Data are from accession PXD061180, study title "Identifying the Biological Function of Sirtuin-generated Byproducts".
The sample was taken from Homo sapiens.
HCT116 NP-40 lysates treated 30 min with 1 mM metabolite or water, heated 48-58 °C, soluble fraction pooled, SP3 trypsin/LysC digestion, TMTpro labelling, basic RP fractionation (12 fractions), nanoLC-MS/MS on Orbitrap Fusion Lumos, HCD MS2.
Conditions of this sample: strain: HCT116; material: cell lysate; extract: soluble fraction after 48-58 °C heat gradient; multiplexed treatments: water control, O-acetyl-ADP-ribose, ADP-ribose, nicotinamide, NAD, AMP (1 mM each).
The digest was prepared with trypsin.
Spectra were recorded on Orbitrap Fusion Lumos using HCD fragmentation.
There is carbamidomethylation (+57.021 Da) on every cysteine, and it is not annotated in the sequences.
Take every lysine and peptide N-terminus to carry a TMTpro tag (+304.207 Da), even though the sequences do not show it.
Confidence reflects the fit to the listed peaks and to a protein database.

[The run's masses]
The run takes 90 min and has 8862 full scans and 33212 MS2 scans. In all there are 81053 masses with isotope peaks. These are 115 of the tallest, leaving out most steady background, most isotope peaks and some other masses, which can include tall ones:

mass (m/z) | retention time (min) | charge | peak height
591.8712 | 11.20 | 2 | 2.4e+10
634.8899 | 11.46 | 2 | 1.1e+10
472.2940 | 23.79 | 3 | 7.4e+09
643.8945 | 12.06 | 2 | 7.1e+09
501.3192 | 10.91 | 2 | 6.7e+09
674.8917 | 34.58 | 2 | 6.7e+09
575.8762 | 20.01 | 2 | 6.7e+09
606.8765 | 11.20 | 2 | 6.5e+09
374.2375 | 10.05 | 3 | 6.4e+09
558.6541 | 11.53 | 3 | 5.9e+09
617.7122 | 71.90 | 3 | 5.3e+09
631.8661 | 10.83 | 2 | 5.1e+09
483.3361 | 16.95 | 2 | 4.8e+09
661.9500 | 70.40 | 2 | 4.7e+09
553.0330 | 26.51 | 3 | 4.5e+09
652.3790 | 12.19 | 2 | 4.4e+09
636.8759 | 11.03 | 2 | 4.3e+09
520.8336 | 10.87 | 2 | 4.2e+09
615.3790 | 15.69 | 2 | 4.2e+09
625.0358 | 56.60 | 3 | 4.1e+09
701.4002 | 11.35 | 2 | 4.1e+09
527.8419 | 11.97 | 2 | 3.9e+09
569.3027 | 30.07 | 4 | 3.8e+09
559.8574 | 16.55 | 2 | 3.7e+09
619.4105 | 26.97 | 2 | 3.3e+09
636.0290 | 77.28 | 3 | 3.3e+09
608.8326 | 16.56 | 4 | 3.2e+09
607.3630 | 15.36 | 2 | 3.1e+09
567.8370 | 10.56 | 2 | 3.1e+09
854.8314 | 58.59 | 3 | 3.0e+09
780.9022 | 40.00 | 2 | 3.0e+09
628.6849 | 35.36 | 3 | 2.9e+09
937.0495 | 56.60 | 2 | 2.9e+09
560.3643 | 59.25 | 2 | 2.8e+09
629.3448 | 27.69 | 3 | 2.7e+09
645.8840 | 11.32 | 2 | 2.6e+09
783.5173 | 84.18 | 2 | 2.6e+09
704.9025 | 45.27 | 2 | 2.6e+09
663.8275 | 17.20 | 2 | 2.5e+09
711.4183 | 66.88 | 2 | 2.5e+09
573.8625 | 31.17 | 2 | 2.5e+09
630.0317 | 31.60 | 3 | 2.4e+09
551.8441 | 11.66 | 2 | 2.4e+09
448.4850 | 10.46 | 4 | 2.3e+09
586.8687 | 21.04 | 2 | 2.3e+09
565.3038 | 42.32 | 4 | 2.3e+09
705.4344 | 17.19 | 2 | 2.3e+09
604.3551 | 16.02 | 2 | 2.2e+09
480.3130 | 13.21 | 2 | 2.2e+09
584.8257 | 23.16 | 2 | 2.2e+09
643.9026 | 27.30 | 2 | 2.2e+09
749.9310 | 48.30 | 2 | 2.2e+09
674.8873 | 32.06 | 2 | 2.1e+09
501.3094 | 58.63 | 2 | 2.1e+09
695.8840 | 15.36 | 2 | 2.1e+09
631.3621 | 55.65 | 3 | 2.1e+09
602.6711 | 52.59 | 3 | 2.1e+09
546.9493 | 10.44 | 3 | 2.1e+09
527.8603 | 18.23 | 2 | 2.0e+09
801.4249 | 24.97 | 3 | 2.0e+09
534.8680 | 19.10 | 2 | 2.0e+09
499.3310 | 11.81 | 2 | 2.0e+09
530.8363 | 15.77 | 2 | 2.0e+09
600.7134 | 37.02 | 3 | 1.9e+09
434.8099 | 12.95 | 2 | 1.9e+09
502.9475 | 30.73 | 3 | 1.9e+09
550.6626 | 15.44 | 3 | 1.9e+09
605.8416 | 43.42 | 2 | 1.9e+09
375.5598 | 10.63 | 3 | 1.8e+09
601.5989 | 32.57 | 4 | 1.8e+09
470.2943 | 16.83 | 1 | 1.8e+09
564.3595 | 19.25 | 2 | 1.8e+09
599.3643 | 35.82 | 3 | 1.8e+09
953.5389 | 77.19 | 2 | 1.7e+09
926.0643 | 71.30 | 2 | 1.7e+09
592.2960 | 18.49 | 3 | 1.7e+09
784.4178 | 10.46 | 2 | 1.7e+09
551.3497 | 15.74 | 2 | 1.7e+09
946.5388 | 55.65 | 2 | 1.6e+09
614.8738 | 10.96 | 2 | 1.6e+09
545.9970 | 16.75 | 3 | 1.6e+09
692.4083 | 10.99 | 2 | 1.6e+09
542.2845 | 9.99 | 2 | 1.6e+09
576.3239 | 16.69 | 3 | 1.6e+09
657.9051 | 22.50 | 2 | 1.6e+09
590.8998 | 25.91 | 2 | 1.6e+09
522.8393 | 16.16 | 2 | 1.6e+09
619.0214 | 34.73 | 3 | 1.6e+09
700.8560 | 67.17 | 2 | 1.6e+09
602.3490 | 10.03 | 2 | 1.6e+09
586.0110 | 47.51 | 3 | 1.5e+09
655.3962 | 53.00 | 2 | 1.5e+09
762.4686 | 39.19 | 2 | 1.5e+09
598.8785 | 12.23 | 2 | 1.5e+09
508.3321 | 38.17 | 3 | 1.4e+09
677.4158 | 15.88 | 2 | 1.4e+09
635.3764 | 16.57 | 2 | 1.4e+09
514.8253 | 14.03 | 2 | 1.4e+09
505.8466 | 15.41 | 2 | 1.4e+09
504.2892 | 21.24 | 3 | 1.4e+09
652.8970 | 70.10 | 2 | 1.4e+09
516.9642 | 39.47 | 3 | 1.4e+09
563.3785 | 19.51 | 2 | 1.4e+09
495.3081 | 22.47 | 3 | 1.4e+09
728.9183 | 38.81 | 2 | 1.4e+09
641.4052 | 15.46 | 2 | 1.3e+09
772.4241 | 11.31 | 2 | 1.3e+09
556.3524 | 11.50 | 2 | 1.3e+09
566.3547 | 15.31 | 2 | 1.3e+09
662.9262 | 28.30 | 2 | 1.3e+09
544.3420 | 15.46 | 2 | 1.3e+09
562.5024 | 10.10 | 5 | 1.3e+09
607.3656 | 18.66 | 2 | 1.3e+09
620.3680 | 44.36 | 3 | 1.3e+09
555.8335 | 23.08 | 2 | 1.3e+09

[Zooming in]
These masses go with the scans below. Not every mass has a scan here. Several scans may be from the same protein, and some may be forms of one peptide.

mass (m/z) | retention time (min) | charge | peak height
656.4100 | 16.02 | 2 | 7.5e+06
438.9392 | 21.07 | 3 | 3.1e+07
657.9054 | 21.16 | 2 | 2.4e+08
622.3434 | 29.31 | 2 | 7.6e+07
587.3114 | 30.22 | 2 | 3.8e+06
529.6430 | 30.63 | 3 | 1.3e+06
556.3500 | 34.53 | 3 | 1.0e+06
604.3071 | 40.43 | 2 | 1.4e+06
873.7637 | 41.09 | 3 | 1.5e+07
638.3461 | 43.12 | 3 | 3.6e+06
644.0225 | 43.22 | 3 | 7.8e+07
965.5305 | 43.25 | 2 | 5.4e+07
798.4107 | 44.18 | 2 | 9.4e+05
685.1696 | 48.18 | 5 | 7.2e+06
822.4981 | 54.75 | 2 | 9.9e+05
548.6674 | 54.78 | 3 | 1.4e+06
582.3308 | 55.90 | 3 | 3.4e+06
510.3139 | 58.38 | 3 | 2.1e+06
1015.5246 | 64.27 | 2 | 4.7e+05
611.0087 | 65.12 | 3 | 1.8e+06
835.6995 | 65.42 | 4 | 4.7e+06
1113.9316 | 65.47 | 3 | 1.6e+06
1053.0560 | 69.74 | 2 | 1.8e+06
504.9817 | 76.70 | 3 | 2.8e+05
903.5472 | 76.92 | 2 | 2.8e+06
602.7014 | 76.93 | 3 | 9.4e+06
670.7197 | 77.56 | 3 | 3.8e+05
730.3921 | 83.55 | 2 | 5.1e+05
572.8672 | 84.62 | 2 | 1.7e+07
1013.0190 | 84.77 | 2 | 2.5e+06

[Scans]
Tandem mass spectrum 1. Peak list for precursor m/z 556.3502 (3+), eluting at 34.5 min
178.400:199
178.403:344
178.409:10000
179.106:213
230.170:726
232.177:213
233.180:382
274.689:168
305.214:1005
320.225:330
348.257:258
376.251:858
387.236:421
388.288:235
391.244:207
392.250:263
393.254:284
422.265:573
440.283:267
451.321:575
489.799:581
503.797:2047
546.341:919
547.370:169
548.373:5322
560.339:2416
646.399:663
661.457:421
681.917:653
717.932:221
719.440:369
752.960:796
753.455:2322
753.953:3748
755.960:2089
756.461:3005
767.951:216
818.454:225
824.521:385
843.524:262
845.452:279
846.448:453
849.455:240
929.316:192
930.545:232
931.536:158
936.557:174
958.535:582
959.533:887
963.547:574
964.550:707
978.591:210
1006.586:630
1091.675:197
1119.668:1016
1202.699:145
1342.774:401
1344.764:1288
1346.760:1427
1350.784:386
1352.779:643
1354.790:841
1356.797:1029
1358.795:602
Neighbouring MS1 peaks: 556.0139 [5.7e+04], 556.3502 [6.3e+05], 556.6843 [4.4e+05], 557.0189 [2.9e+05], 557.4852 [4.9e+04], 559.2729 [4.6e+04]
Fragment assignments: none made
Call: unassigned

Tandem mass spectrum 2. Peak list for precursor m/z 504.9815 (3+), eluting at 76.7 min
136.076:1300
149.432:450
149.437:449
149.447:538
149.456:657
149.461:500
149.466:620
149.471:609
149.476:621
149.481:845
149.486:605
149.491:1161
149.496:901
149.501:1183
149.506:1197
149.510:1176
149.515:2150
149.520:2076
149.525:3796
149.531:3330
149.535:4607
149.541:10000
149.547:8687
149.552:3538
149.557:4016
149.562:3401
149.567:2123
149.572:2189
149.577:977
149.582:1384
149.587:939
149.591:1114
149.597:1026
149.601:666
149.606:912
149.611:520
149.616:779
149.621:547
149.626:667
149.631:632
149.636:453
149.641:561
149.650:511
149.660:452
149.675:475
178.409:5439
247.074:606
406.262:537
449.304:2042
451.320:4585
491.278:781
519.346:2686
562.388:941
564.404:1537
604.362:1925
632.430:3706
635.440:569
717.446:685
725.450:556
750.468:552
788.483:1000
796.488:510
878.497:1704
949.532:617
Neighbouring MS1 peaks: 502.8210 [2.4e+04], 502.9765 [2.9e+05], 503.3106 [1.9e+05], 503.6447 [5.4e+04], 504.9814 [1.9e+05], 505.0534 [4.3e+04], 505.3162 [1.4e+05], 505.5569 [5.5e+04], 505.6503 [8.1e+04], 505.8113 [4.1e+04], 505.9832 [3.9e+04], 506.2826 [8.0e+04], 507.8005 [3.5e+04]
Fragment assignments:
451.320 → y(1) +K
564.404 → y(2) +L
635.440 → y(3) +A
750.468 → y(4) +D
406.262 → b(1) +T
519.346 → b(2) +L
632.430 → b(3) +L
878.497 → b(5) +MD
949.532 → b(6) +A
Call: TLLMDALK [confident, 99%]
From: RNA N(6)-adenosine-methyltransferase METTL16 (METTL16, Q86W50)

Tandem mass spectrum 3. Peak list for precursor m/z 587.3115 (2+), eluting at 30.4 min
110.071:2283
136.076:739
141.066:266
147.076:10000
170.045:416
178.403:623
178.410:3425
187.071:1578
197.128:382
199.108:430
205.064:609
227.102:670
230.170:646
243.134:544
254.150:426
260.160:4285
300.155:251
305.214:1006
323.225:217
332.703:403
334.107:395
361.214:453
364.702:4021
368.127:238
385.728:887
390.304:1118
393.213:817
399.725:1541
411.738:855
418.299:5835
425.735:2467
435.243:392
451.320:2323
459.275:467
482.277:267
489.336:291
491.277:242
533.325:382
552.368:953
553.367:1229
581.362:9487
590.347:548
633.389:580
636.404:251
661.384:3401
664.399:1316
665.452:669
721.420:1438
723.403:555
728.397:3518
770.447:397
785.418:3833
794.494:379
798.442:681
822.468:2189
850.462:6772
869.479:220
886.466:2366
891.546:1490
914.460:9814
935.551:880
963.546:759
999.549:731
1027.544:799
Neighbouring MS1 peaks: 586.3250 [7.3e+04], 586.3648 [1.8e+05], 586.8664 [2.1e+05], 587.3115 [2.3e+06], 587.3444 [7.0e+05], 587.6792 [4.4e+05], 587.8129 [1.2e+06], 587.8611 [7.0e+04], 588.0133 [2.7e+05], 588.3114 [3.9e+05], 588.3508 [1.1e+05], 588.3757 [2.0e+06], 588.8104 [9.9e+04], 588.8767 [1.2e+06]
Fragment assignments:
147.076 → y(1) +Q
260.160 → y(2) +I
418.299 → b(1) +L
581.362 → b(2) +Y
728.397 → b(3) +M(ox)
785.418 → b(4) +G
914.460 → b(5) +E
1027.544 → b(6) +I
243.134 → y(2)-NH3
664.399 → b(3)-CH4SO
721.420 → b(4)-CH4SO
850.462 → b(5)-CH4SO
963.546 → b(6)-CH4SO
390.304 → a(1)
553.367 → a(2)
886.466 → a(5)
999.549 → a(6)
187.071 → int(GE)
205.064 → int(M(ox)G)
300.155 → int(GEI)
334.107 → int(M(ox)GE)
368.127 → int(YM(ox)G)
136.076 → imm. Y
305.214 → tag ion
Call: LYM(ox)GEIQ [confident, 98%]
From: U5 small nuclear ribonucleoprotein 40 kDa protein (SNRNP40, Q96DI7)

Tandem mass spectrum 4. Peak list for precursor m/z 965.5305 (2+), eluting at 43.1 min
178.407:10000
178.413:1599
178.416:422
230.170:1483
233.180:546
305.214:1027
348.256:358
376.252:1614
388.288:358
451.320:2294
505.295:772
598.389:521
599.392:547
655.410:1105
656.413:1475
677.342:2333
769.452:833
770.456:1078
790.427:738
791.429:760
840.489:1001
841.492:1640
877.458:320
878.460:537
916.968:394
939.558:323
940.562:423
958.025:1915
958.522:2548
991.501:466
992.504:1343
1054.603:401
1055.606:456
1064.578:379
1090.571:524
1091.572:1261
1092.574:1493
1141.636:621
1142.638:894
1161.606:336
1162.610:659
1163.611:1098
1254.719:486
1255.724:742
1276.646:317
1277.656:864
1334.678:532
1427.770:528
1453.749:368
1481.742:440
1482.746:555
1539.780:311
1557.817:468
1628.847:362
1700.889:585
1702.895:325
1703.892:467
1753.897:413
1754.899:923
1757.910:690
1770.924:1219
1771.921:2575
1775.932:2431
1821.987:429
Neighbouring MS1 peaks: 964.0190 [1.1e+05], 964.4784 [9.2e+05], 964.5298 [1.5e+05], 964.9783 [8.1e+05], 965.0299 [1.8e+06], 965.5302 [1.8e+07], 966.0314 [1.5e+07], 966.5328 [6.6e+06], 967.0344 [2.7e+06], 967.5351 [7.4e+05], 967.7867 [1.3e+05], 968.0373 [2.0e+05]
Fragment assignments:
451.320 → y(1) +K
598.389 → y(2) +F
655.410 → y(3) +G
769.452 → y(4) +N
840.489 → y(5) +A
939.558 → y(6) +V
376.252 → b(1) +A
505.295 → b(2) +E
677.342 → b(4) +GD
790.427 → b(5) +I
877.458 → b(6) +S
991.501 → b(7) +N
1090.571 → b(8) +V
1161.606 → b(9) +A
348.256 → a(1)
305.214 → tag ion
Call: AEGDISNVANGFK [confident, 99%]
From: Ataxin-10 (ATXN10, Q9UBB4)

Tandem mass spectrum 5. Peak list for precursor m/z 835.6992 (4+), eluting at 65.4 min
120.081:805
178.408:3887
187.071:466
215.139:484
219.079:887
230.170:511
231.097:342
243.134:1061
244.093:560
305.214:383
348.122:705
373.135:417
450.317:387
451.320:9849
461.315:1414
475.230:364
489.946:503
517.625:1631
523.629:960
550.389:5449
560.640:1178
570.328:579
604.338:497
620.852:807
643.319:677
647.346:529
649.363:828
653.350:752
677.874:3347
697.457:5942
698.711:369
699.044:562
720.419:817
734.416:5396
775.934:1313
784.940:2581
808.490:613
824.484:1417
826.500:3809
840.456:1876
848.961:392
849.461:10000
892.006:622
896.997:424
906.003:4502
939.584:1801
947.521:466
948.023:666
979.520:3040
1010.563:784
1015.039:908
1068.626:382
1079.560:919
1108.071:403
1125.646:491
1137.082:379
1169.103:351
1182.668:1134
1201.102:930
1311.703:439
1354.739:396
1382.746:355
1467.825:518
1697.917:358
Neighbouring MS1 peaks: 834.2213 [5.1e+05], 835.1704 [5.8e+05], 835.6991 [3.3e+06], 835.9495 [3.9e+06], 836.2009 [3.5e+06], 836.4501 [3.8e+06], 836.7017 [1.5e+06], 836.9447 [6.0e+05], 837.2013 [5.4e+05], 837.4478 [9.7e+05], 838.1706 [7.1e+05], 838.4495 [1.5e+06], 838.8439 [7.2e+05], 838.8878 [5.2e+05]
Fragment assignments:
451.320 → y(1) +K
550.389 → y(2) +V
697.457 → y(3) +F
826.500 → y(4) +E
939.584 → y(5) +L
1068.626 → y(6) +E
1125.646 → y(7) +G
1182.668 → y(8) +G
1311.703 → y(9) +E
1382.746 → y(10) +A
461.315 → b(1) +R
570.328 → b(8)++
620.852 → b(9)++ +T
649.363 → b(10)++ +G
1354.739 → b(11) +G
677.874 → b(11)++
1467.825 → b(12) +I
734.416 → b(12)++
784.940 → b(13)++ +T
1697.917 → b(14) +E
849.461 → b(14)++
906.003 → b(15)++ +I
979.520 → b(16)++ +M(ox)
1015.039 → b(17)++ +A
1079.560 → b(18)++ +E
1108.071 → b(19)++ +G
1201.102 → b(21)++ +GE
808.490 → y(4)-H2O
775.934 → b(13)-H2O++
840.456 → b(14)-H2O++
896.997 → b(15)-H2O++
187.071 → int(EG)
215.139 → int(IT)
219.079 → int(M(ox)A)
231.097 → int(TE)
243.134 → int(EI)
244.093 → int(EGG)
348.122 → int(M(ox)AE)
373.135 → int(EGGE)
120.081 → imm. F
305.214 → tag ion
Call: RPPPSSVNTGGITEIM(ox)AEGGELEFVK [confident, 99%]
From: RNA N(6)-adenosine-methyltransferase METTL16 (METTL16, Q86W50)

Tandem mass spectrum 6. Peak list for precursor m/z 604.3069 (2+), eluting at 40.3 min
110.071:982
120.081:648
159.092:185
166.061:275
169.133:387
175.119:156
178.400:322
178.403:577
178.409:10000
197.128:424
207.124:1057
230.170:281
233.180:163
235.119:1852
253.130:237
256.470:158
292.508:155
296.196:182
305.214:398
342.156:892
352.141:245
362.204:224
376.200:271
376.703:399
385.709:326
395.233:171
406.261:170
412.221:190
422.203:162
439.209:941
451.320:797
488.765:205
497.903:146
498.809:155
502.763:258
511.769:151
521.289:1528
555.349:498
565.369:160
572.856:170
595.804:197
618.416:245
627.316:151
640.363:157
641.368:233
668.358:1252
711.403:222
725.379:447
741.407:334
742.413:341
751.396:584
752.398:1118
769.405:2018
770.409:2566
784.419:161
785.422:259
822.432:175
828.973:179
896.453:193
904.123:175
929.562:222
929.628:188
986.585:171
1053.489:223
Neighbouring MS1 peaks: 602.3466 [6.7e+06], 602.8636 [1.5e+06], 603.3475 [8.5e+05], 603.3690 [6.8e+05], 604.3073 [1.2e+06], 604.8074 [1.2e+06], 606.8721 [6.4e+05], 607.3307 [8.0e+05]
Fragment assignments:
342.156 → y(2) +HW
439.209 → y(3) +P
406.261 → b(1) +T
521.289 → b(2) +D
668.358 → b(3) +F
769.405 → b(4) +T
751.396 → b(4)-H2O
640.363 → a(3)
741.407 → a(4)
110.071 → imm. H
120.081 → imm. F
159.092 → imm. W
305.214 → tag ion
Call: TDFTPHW [fairly confident, 95%]
From: Transcriptional repressor p66-beta (GATAD2B, Q8WXI9)

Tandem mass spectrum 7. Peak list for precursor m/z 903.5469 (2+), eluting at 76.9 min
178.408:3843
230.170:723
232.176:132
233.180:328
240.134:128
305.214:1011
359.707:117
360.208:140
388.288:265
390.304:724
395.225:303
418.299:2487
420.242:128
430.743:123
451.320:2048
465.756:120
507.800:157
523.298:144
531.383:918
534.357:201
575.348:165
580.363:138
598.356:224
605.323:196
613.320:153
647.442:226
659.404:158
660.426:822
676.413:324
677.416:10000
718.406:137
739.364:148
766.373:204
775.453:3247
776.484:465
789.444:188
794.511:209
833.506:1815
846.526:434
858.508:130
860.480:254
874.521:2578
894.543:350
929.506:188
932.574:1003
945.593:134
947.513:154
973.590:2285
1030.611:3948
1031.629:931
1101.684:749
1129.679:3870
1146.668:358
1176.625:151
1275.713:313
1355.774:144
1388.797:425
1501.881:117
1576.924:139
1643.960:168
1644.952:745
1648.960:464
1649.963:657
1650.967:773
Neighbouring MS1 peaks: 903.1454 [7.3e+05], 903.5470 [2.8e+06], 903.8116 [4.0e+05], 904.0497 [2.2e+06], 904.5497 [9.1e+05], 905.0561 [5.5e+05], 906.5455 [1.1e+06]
Fragment assignments:
451.320 → y(1) +K
580.363 → y(2) +E
677.416 → y(3) +P
776.484 → y(4) +V
833.506 → y(5) +G
932.574 → y(6) +V
1146.668 → y(8) +DV
1275.713 → y(9) +E
1388.797 → y(10) +L
418.299 → b(1) +I
531.383 → b(2) +L
660.426 → b(3) +E
775.453 → b(4) +D
874.521 → b(5) +V
973.590 → b(6) +V
1030.611 → b(7) +G
1129.679 → b(8) +V
1355.774 → b(10) +PE
659.404 → y(3)-H2O
390.304 → a(1)
846.526 → a(5)
945.593 → a(6)
1101.684 → a(8)
894.543 → precursor-H2O++
305.214 → tag ion
Call: ILEDVVGVPEK [confident, 99%]
From: Targeting protein for Xklp2 (TPX2, Q9ULW0)

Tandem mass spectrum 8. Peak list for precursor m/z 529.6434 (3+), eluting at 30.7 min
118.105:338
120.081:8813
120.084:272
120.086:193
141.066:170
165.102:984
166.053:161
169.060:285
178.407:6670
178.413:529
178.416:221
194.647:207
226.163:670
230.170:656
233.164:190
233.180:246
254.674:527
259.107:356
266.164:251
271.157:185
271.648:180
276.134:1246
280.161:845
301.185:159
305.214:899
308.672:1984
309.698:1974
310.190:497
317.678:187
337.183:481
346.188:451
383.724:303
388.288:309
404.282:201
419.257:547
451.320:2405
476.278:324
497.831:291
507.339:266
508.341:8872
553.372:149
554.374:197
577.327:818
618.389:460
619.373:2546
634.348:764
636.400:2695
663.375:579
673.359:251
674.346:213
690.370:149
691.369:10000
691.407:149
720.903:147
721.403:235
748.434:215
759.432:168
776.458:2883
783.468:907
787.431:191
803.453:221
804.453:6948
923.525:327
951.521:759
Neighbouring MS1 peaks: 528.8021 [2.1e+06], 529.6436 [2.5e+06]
Fragment assignments:
451.320 → y(1) +K
226.163 → y(1)++
508.341 → y(2) +G
254.674 → y(2)++
636.400 → y(3) +Q
783.468 → y(4) +F
419.257 → b(1) +N
476.278 → b(2) +G
577.327 → b(3) +T
634.348 → b(4) +G
691.369 → b(5) +G
804.453 → b(6) +L
951.521 → b(7) +F
618.389 → y(3)-H2O
619.373 → y(3)-NH3
310.190 → y(3)-NH3++
383.724 → y(4)-NH3++
673.359 → b(5)-H2O
674.346 → b(5)-NH3
787.431 → b(6)-NH3
663.375 → a(5)
776.458 → a(6)
923.525 → a(7)
276.134 → int(FQ)
120.081 → imm. F
305.214 → tag ion
Call: NGTGGLFQGK [confident, 99%]
From: Targeting protein for Xklp2 (TPX2, Q9ULW0)

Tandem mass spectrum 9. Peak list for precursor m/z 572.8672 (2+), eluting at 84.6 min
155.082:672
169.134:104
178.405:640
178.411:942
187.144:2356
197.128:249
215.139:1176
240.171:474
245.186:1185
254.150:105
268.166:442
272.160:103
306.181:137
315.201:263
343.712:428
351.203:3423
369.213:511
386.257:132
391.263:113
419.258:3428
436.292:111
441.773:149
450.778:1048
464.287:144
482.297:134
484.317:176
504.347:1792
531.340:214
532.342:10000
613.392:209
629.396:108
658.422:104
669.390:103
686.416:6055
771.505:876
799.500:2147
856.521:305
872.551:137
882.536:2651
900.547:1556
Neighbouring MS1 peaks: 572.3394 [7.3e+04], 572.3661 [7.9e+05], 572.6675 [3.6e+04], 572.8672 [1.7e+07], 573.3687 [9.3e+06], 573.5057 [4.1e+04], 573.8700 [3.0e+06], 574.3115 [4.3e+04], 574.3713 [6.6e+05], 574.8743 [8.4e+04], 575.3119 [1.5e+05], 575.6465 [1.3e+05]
Fragment assignments:
245.186 → y(2) +LL
613.392 → y(6)
419.258 → b(1) +N
532.342 → b(2) +I
629.396 → b(3) +P
686.416 → b(4) +G
799.500 → b(5) +I
900.547 → b(6) +T
669.390 → b(4)-NH3
882.536 → b(6)-H2O
391.263 → a(1)
504.347 → a(2)
658.422 → a(4)
771.505 → a(5)
872.551 → a(6)
155.082 → int(PG)
187.144 → int(IT-CO)
197.128 → int(IT-H2O)
215.139 → int(IT)
254.150 → int(GIT-H2O)
268.166 → int(IPG)
272.160 → int(GIT)
369.213 → int(PGIT)
482.297 → int(PGITL)
Call: NIPGITLL [confident, 99%]
From: Large ribosomal subunit protein uL4 (RPL4, P36578)

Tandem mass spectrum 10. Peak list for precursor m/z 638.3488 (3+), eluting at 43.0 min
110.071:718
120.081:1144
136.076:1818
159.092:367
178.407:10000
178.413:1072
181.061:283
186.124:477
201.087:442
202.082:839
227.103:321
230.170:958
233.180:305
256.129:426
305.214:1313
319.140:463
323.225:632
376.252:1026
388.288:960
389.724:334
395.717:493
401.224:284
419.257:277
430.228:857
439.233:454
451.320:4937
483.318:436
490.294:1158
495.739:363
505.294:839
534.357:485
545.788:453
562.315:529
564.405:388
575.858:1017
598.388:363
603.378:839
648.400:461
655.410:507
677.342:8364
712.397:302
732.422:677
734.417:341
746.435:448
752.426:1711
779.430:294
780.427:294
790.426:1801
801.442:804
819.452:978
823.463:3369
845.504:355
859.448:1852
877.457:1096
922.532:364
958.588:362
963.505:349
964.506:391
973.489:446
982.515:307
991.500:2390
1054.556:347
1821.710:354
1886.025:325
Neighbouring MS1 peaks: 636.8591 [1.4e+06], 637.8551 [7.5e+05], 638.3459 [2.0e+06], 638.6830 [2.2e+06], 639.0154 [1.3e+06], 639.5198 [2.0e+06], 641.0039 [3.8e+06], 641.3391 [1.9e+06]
Compared with scan 4, the neutral mass is about 17.02 Da lighter. Shared peaks include that scan's b(2), b(4), b(5), b(6), b(7), y(1), y(2) and y(3). Moved by the same mass: scan 4's y(4) to 752.426, y(5) to 823.463, y(6) to 922.532.
Fragment assignments:
451.320 → y(1) +K
598.388 → y(2) +F
655.410 → y(3) +G
752.426 → y(4) +N(-nh3)
823.463 → y(5) +A
922.532 → y(6) +V
376.252 → b(1) +A
505.294 → b(2) +E
562.315 → b(3) +G
677.342 → b(4) +D
790.426 → b(5) +I
877.457 → b(6) +S
991.500 → b(7) +N
734.417 → y(4)-H2O
859.448 → b(6)-H2O
973.489 → b(7)-H2O
963.505 → a(7)
202.082 → int(SN)
120.081 → imm. F
305.214 → tag ion
964.506 → a(7) isotope
Call: AEGDISNVAN(-nh3)GFK [leaning, 75%]
From: Ataxin-10 (ATXN10, Q9UBB4), if the peptide is right

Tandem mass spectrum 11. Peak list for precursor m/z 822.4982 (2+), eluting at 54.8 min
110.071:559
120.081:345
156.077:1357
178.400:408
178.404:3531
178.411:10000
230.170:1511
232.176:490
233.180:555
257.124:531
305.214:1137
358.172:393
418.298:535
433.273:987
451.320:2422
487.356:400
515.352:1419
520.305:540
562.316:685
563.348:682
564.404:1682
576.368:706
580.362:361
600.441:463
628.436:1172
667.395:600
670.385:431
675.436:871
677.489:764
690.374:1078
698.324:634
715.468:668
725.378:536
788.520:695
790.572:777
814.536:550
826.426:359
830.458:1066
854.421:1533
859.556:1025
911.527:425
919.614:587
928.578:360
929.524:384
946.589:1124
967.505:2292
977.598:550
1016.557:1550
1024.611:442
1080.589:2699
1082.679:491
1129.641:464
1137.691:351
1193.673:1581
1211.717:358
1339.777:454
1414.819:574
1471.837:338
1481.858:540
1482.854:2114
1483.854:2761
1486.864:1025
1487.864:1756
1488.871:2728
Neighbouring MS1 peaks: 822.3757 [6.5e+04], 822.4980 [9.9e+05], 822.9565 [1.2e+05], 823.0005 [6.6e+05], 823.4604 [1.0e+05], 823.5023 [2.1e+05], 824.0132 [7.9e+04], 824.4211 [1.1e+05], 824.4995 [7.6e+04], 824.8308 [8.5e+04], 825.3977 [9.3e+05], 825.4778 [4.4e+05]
Fragment assignments:
451.320 → y(1) +K
564.404 → y(2) +I
677.489 → y(3) +I
790.572 → y(4) +L
919.614 → y(5) +E
1082.679 → y(6) +Y
1211.717 → y(7) +E
433.273 → b(1) +Q
562.316 → b(2) +E
725.378 → b(3) +Y
854.421 → b(4) +E
967.505 → b(5) +L
1080.589 → b(6) +I
1193.673 → b(7) +I
826.426 → a(4)
305.214 → tag ion
Call: QEYELIIK [confident, 99%]
From: Keratin, type I cytoskeletal 23 (KRT23, Q9C075) (or a close relative), a common contaminant

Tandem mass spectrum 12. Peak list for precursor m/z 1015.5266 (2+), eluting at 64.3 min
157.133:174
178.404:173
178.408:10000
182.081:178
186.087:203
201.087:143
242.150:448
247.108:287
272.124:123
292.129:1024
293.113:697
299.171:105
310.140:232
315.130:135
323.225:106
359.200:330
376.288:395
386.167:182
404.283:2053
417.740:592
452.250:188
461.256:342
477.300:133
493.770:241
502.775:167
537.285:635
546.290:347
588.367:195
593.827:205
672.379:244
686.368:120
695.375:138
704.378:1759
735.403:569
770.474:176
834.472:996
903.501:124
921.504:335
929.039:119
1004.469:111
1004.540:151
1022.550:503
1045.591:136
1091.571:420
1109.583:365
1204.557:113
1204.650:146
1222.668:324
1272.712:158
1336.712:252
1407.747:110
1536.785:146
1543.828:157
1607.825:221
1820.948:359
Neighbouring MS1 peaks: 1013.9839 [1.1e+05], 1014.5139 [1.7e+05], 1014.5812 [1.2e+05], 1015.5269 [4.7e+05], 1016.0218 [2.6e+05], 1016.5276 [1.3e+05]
Fragment assignments:
182.081 → y(1) +Y
310.140 → y(2) +Q
404.283 → b(1) +V
588.367 → b(3) +PS
735.403 → b(4) +M(ox)
834.472 → b(5) +V
921.504 → b(6) +S
1022.550 → b(7) +T
1109.583 → b(8) +S
1222.668 → b(9) +L
1336.712 → b(10) +N
1407.747 → b(11) +A
1536.785 → b(12) +E
1607.825 → b(13) +A
292.129 → y(2)-H2O
293.113 → y(2)-NH3
770.474 → b(5)-CH4SO
903.501 → b(6)-H2O
1004.540 → b(7)-H2O
1045.591 → b(8)-CH4SO
1091.571 → b(8)-H2O
1204.650 → b(9)-H2O
1272.712 → b(10)-CH4SO
1543.828 → b(13)-CH4SO
376.288 → a(1)
272.124 → int(AEA)
299.171 → int(LNA)
315.130 → int(NAE)
386.167 → int(NAEA)
Call: VPSM(ox)VSTSLNAEALQY [confident, 99%]
From: Exportin-2 (CSE1L, P55060)

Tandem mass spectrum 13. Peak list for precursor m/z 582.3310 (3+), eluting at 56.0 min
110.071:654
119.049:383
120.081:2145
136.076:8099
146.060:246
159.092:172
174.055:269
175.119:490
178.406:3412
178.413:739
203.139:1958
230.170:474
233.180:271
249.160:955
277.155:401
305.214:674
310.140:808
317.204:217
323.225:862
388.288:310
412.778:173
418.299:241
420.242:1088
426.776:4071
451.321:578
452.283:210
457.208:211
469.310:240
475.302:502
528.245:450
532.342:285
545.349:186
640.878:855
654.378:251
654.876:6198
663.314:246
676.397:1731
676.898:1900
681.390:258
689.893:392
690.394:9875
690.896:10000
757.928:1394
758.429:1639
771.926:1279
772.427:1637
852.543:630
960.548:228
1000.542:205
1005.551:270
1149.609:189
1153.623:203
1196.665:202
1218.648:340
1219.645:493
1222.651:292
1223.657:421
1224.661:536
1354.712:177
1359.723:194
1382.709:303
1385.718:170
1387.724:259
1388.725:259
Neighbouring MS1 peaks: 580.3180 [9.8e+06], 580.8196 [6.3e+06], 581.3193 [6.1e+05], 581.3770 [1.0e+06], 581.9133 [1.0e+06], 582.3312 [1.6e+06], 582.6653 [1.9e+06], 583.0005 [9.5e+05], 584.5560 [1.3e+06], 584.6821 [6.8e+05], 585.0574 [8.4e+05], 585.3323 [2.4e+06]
Fragment assignments:
203.139 → y(2) +LA
420.242 → b(1) +D
852.543 → b(2) +K
426.776 → b(2)++
475.302 → b(3)++ +P
654.876 → b(6)++ +PDF
690.394 → b(7)++ +A
771.926 → b(8)++ +Y
681.390 → b(7)-H2O++
249.160 → int(YL-CO)
277.155 → int(YL)
310.140 → int(PPD)
457.208 → int(PPDF)
528.245 → int(PPDFA)
120.081 → imm. F
136.076 → imm. Y
305.214 → tag ion
690.896 → b(7)++ isotope
772.427 → b(8)++ isotope
Call: DKPPDFAYLA [confident, 98%]
From: RNA N(6)-adenosine-methyltransferase METTL16 (METTL16, Q86W50)

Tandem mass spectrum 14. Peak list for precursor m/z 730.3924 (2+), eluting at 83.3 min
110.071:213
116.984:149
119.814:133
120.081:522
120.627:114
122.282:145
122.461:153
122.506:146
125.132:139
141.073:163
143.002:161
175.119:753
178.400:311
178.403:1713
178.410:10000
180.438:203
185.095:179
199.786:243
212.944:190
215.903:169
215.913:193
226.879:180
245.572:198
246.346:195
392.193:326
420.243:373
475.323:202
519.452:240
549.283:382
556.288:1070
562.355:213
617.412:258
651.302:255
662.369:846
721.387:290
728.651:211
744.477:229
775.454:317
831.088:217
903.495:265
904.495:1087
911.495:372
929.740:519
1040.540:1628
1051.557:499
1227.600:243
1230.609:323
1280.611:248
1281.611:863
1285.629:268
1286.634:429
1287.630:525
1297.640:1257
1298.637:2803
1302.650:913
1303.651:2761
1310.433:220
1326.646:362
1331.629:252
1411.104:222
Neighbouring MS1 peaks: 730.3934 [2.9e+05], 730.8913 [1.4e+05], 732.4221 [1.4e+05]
Fragment assignments:
175.119 → y(1) +R
556.288 → y(4) +FFS
911.495 → y(7) +LIE
1040.540 → y(8) +E
420.243 → b(1) +D
549.283 → b(2) +E
662.369 → b(3) +L
775.454 → b(4) +I
904.495 → b(5) +E
1051.557 → b(6) +F
392.193 → y(3)-NH3
721.387 → precursor-H2O++
120.081 → imm. F
Call: DELIEFFSR [confident, 99%]
From: Protein canopy homolog 2 (CNPY2, Q9Y2B0)

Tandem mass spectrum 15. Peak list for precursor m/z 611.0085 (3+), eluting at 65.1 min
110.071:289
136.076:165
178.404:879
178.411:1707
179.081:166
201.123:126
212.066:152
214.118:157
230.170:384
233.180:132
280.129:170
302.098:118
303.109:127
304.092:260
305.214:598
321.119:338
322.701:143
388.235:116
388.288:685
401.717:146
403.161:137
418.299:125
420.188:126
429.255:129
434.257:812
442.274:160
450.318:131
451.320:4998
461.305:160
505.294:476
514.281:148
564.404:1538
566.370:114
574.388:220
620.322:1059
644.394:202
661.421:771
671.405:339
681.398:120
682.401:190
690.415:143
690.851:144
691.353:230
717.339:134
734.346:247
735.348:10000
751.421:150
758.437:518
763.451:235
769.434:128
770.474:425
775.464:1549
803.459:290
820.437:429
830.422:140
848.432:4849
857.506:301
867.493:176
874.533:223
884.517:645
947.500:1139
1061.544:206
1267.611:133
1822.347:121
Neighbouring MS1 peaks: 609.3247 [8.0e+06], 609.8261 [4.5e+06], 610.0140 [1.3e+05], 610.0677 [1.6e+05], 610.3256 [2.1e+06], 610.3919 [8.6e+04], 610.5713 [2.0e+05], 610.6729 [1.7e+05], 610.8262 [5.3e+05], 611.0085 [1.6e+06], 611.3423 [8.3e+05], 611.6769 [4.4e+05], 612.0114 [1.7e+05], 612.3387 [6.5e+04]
Fragment assignments: none made
Call: none found

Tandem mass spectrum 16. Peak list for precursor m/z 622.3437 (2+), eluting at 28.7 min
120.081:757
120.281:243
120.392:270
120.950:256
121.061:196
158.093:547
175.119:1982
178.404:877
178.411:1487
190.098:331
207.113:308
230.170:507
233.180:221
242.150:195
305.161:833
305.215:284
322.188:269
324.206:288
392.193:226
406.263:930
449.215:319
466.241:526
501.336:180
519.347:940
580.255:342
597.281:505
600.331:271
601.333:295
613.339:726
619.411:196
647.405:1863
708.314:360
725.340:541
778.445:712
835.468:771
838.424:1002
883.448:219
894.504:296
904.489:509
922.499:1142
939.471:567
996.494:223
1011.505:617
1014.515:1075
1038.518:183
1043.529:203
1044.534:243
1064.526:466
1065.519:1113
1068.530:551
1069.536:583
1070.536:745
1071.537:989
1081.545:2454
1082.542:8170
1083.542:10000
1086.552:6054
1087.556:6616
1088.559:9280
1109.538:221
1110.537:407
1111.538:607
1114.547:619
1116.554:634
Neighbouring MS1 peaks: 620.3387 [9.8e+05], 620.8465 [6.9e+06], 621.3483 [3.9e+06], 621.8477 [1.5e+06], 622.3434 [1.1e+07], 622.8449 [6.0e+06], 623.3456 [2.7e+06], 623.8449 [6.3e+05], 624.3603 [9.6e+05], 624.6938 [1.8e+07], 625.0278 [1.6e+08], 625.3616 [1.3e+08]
Fragment assignments:
175.119 → y(1) +R
322.188 → y(2) +F
466.241 → y(4) +GS
597.281 → y(5) +M
725.340 → y(6) +Q
838.424 → y(7) +I
406.263 → b(1) +T
519.347 → b(2) +I
647.405 → b(3) +Q
778.445 → b(4) +M
835.468 → b(5) +G
922.499 → b(6) +S
158.093 → y(1)-NH3
305.161 → y(2)-NH3
392.193 → y(3)-NH3
449.215 → y(4)-NH3
580.255 → y(5)-NH3
708.314 → y(6)-NH3
501.336 → b(2)-H2O
904.489 → b(6)-H2O
619.411 → a(3)
894.504 → a(6)
613.339 → precursor-H2O++
120.081 → imm. F
305.215 → tag ion
Call: TIQMGSFR [confident, 99%]
From: Protein canopy homolog 2 (CNPY2, Q9Y2B0)

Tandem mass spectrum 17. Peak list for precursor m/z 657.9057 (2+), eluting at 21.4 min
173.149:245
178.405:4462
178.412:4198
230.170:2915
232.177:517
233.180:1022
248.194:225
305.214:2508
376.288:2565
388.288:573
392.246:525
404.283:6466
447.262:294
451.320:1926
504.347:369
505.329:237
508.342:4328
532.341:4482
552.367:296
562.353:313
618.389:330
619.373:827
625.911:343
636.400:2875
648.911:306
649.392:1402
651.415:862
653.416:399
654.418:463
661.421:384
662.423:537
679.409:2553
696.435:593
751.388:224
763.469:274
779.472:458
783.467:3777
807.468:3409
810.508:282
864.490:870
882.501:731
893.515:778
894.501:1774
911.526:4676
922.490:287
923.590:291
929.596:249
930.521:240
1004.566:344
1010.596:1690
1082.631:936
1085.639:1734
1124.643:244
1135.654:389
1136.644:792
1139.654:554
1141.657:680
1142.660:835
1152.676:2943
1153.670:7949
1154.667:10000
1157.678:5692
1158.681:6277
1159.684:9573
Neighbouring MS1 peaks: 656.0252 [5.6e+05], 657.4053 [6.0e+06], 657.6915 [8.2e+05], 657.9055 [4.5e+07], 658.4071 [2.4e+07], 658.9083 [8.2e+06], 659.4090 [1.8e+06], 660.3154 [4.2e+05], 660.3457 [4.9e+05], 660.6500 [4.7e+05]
Relative to scan 8, this peptide measures about 272.11 Da lighter. The peaks in common include scan 8's y(1), y(2), y(3) and y(4). Moved by the same mass: that scan's b(6) to 532.341 (b(3) here), b(7) to 679.409 (b(4) here).
Fragment assignments:
451.320 → y(1) +K
508.342 → y(2) +G
636.400 → y(3) +Q
783.467 → y(4) +F
532.341 → b(3) +GGL
679.409 → b(4) +F
807.468 → b(5) +Q
864.490 → b(6) +G
618.389 → y(3)-H2O
619.373 → y(3)-NH3
504.347 → a(3)
651.415 → a(4)
779.472 → a(5)
649.392 → precursor-NH3++
305.214 → tag ion
Call: GGLFQGK [fairly confident, 90%]
From: Targeting protein for Xklp2 (TPX2, Q9ULW0)

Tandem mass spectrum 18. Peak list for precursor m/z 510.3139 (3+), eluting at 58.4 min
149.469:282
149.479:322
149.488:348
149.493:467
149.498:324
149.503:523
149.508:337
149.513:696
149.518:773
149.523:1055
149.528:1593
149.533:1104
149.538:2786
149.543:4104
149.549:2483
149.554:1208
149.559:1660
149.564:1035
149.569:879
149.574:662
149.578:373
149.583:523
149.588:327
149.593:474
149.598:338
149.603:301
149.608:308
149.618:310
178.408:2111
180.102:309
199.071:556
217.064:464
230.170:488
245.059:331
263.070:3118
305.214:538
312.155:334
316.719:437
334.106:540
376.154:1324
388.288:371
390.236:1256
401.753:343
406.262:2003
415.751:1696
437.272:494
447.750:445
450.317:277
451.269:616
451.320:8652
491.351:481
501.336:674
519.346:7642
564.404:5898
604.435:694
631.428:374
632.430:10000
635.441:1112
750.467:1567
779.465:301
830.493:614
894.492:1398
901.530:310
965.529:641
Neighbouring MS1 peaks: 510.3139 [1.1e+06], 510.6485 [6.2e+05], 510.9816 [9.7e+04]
Compared with scan 2, the neutral mass is about 16.00 Da heavier. Recurring here: that scan's b(1), b(2), b(3), y(1), y(2), y(3) and y(4). Shifted by that mass: scan 2's b(5) to 894.492, b(6) to 965.529.
Fragment assignments:
451.320 → y(1) +K
564.404 → y(2) +L
635.441 → y(3) +A
750.467 → y(4) +D
406.262 → b(1) +T
519.346 → b(2) +L
632.430 → b(3) +L
779.465 → b(4) +M(ox)
894.492 → b(5) +D
965.529 → b(6) +A
501.336 → b(2)-H2O
830.493 → b(5)-CH4SO
901.530 → b(6)-CH4SO
491.351 → a(2)
604.435 → a(3)
263.070 → int(M(ox)D)
334.106 → int(M(ox)DA)
376.154 → int(LM(ox)D)
305.214 → tag ion
Call: TLLM(ox)DALK [confident, 99%]
From: RNA N(6)-adenosine-methyltransferase METTL16 (METTL16, Q86W50)

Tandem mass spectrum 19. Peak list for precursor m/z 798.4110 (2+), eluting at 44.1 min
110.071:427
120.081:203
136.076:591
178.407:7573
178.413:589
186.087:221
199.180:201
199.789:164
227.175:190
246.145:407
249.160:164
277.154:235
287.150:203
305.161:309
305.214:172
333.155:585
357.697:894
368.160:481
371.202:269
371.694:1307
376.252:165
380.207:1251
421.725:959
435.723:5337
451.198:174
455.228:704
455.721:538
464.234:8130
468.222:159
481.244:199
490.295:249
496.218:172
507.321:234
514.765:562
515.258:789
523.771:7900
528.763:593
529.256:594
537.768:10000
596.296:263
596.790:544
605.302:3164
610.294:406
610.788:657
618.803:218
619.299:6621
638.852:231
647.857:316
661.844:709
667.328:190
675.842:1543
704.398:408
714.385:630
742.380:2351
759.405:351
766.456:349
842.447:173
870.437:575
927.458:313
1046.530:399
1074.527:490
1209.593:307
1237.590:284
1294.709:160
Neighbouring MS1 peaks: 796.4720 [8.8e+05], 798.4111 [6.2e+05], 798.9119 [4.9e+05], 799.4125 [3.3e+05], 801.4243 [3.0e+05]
Fragment assignments:
246.145 → y(2) +LN
610.788 → y(10)++
376.252 → b(1) +A
490.295 → b(2) +N
742.380 → b(4) +DH
870.437 → b(5) +Q
435.723 → b(5)++
927.458 → b(6) +G
464.234 → b(6)++
1074.527 → b(7) +F
537.768 → b(7)++
1237.590 → b(8) +Y
619.299 → b(8)++
675.842 → b(9)++ +L
455.228 → b(6)-H2O++
455.721 → b(6)-NH3++
528.763 → b(7)-H2O++
529.256 → b(7)-NH3++
610.294 → b(8)-H2O++
667.328 → b(9)-NH3++
714.385 → a(4)
842.447 → a(5)
1046.530 → a(7)
1209.593 → a(8)
186.087 → int(QG)
199.180 → int(LL-CO)
227.175 → int(LL)
249.160 → int(YL-CO)
277.154 → int(YL)
333.155 → int(QGF)
368.160 → int(GFY)
481.244 → int(GFYL)
496.218 → int(QGFY)
110.071 → imm. H
120.081 → imm. F
136.076 → imm. Y
305.214 → tag ion
Call: ANDHQGFYLLN [confident, 99%]
From: Exportin-2 (CSE1L, P55060)

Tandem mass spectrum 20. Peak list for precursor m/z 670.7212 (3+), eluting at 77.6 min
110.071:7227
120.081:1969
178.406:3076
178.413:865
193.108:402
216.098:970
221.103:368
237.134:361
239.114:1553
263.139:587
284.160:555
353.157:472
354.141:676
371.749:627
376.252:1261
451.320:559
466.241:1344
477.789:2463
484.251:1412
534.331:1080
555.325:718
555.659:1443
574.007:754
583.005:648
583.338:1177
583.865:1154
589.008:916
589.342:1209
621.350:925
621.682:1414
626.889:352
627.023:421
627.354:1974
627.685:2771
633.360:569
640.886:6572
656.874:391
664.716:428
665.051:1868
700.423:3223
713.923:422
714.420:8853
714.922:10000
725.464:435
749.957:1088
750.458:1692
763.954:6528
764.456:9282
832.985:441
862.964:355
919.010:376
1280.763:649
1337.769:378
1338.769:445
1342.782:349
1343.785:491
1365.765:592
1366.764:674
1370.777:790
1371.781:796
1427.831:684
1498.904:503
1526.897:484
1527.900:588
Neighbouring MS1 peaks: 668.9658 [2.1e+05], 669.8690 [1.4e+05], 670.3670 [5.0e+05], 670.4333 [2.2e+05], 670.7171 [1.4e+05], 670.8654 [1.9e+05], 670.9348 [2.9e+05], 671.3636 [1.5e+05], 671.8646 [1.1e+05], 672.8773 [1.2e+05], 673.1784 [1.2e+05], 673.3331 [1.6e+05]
Fragment assignments:
484.251 → y(4)
376.252 → b(1) +A
371.749 → b(4)++ +PIR
477.789 → b(6)++ +PD
534.331 → b(7)++ +I
583.865 → b(8)++ +V
1280.763 → b(9) +N
640.886 → b(9)++
1427.831 → b(10) +F
714.420 → b(10)++
1526.897 → b(11) +V
763.954 → b(11)++
466.241 → y(4)-H2O
725.464 → b(4)-NH3
1498.904 → a(11)
664.716 → precursor-H2O+++
665.051 → precursor-NH3+++
216.098 → int(TN)
221.103 → int(HT-H2O)
237.134 → int(VH)
239.114 → int(HT)
353.157 → int(HTN)
110.071 → imm. H
120.081 → imm. F
714.922 → b(10)++ isotope
764.456 → b(11)++ isotope
1527.900 → b(11) isotope
Call: APIRPDIVNFVHTNL [confident, 99%]
From: Large ribosomal subunit protein uL4 (RPL4, P36578)

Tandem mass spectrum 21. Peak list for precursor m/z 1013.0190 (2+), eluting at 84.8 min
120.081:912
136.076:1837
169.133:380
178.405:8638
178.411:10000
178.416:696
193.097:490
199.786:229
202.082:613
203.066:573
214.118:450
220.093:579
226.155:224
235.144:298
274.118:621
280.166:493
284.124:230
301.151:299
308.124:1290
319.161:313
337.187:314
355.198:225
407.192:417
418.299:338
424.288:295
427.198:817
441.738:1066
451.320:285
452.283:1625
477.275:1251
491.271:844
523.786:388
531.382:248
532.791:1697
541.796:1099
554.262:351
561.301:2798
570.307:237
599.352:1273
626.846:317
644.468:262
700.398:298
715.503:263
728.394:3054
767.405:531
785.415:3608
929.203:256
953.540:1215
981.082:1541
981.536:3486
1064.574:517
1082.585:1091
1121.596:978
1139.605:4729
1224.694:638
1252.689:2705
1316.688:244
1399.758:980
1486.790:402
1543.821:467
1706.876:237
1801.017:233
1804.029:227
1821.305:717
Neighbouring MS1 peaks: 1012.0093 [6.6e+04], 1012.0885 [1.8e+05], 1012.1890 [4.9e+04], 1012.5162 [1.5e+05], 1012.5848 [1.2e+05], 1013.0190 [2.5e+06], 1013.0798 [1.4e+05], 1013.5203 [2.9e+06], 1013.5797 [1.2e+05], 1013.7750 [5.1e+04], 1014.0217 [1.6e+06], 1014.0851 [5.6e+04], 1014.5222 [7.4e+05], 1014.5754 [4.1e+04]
Fragment assignments:
220.093 → y(2) +NS
319.161 → y(3) +V
452.283 → b(1) +F
599.352 → b(2) +F
728.394 → b(3) +E
785.415 → b(4) +G
981.536 → b(6) +PV
1082.585 → b(7) +T
1139.605 → b(8) +G
1252.689 → b(9) +I
1399.758 → b(10) +F
1486.790 → b(11) +S
1543.821 → b(12) +G
1706.876 → b(13) +Y
202.082 → y(2)-H2O
203.066 → y(2)-NH3
301.151 → y(3)-H2O
767.405 → b(4)-H2O
1064.574 → b(7)-H2O
1121.596 → b(8)-H2O
424.288 → a(1)
700.398 → a(3)
953.540 → a(6)
1224.694 → a(9)
214.118 → int(VN)
284.124 → int(EGP)
308.124 → int(SGY)
355.198 → int(GPVT)
407.192 → int(SGYV)
120.081 → imm. F
136.076 → imm. Y
Call: FFEGPVTGIFSGYVNS [confident, 99%]
From: Exportin-2 (CSE1L, P55060)

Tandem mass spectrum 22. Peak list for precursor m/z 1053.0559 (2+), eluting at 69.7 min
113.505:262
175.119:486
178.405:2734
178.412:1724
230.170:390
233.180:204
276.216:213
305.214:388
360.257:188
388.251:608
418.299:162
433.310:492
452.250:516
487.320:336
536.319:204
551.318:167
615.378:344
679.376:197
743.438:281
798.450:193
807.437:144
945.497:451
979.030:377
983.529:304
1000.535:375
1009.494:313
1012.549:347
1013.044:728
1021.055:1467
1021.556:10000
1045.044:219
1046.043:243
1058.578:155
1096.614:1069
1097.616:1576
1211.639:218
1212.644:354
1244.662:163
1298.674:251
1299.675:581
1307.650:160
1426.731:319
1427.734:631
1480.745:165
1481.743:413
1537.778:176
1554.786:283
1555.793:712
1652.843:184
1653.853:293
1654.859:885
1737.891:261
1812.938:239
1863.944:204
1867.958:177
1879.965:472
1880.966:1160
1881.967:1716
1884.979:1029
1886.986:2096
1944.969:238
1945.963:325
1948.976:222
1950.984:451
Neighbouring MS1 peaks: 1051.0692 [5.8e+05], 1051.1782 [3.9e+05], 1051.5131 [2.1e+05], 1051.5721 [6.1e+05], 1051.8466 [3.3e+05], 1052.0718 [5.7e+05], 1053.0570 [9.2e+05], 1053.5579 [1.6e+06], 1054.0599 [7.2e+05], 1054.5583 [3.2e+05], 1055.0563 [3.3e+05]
Fragment assignments:
175.119 → y(1) +R
536.319 → y(4) +TFL
798.450 → y(6) +YV
983.529 → y(8) +GQ
1096.614 → y(9) +L
1211.639 → y(10) +D
1298.674 → y(11) +S
1426.731 → y(12) +Q
1554.786 → y(13) +Q
1653.853 → y(14) +V
452.250 → b(1) +M(ox)
551.318 → b(2) +V
679.376 → b(3) +Q
807.437 → b(4) +Q
1009.494 → b(6) +SD
1307.650 → b(9) +LGQ
487.320 → b(2)-CH4SO
615.378 → b(3)-CH4SO
743.438 → b(4)-CH4SO
945.497 → b(6)-CH4SO
1058.578 → b(7)-CH4SO
1021.055 → precursor-CH4SO++
305.214 → tag ion
Call: M(ox)VQQSDLGQYVTFLR [fairly confident, 90%]
From: Alpha-1,3/1,6-mannosyltransferase ALG2 (ALG2, Q9H553)

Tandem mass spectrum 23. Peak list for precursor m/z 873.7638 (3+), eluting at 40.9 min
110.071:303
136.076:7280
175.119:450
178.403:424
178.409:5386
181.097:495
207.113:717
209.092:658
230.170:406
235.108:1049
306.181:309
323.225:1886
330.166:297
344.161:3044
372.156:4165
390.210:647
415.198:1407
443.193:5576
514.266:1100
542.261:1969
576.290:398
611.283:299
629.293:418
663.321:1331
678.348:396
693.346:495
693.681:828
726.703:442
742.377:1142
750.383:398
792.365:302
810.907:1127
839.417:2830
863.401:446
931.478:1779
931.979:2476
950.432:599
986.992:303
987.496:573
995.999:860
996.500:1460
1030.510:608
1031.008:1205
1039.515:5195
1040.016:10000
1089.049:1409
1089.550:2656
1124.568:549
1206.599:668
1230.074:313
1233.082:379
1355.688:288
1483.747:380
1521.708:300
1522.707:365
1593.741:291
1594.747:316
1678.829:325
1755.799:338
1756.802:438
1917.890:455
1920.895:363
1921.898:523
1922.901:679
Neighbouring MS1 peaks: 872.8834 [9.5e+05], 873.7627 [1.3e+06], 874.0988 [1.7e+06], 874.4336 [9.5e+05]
Fragment assignments:
175.119 → y(1) +R
390.210 → y(4) +GTG
576.290 → y(5) +W
663.321 → y(6) +S
792.365 → y(7) +E
863.401 → y(8) +A
950.432 → y(9) +S
1755.799 → y(17)-H2O
1756.802 → y(17)-NH3
110.071 → imm. H
136.076 → imm. Y
Call: Q(-nh3)PYAVSELAGHQTSAESWGTGR [doubtful, 20%]; QPYAVSELAGHQ(-nh3)TSAESWGTGR [doubtful, 15%]
From: Large ribosomal subunit protein uL4 (RPL4, P36578), if the peptide is right

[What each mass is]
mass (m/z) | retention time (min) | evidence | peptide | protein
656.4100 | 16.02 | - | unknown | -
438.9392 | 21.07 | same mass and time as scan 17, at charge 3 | GGLFQGK | TPX2
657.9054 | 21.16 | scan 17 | GGLFQGK | TPX2
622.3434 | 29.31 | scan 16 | TIQMGSFR | CNPY2
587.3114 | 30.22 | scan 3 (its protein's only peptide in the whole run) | LYM(ox)GEIQ | SNRNP40 (rests on one peptide)
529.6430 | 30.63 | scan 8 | NGTGGLFQGK | TPX2
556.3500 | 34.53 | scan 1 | unknown | -
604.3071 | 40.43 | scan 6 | TDFTPHW | GATAD2B
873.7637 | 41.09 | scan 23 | Q(-nh3)PYAVSELAGHQTSAESWGTGR (only a guess) | RPL4, if the peptide is right
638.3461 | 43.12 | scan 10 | AEGDISNVAN(-nh3)GFK (uncertain) | ATXN10, if the peptide is right
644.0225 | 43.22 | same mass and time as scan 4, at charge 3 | AEGDISNVANGFK | ATXN10
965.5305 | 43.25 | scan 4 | AEGDISNVANGFK | ATXN10
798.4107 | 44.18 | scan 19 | ANDHQGFYLLN | CSE1L
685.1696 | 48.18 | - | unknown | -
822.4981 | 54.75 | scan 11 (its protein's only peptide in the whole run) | QEYELIIK | KRT23 (or a close relative), a contaminant (rests on one peptide)
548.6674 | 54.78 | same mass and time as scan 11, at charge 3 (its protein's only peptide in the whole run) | QEYELIIK | KRT23 (or a close relative), a contaminant (rests on one peptide)
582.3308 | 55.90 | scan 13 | DKPPDFAYLA | METTL16
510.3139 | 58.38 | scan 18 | TLLM(ox)DALK | METTL16
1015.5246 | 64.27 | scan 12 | VPSM(ox)VSTSLNAEALQY | CSE1L
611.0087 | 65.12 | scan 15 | unknown | -
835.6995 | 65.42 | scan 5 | RPPPSSVNTGGITEIM(ox)AEGGELEFVK | METTL16
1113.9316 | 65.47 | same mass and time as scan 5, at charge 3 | RPPPSSVNTGGITEIM(ox)AEGGELEFVK | METTL16
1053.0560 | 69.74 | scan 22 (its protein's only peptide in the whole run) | M(ox)VQQSDLGQYVTFLR | ALG2 (rests on one peptide)
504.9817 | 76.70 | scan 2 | TLLMDALK | METTL16
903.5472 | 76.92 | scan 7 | ILEDVVGVPEK | TPX2
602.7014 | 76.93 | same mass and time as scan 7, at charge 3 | ILEDVVGVPEK | TPX2
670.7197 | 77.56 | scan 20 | APIRPDIVNFVHTNL | RPL4
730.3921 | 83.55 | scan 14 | DELIEFFSR | CNPY2
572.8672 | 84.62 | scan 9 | NIPGITLL | RPL4
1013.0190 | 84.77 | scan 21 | FFEGPVTGIFSGYVNS | CSE1L

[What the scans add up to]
- Scans 2, 5, 13 and 18: 3 peptides of RNA N(6)-adenosine-methyltransferase METTL16 (METTL16, Q86W50). These scans cover residues 15-24, 164-171 and 204-229 of its 562 residues.
- Scans 7, 8 and 17: 3 peptides of Targeting protein for Xklp2 (TPX2, Q9ULW0). These scans cover residues 49-58 and 466-476 of its 747 residues.
- Scans 9 and 20: 2 peptides of Large ribosomal subunit protein uL4 (RPL4, P36578). These scans cover residues 30-44 and 223-230 of its 427 residues. Scan 23 may belong here too.
- Scans 12, 19 and 21: 3 peptides of Exportin-2 (CSE1L, P55060). These scans cover residues 396-411, 742-752 and 943-958 of its 971 residues.
- Scans 14 and 16: 2 peptides of Protein canopy homolog 2 (CNPY2, Q9Y2B0). These scans cover residues 50-57 and 146-154 of its 182 residues.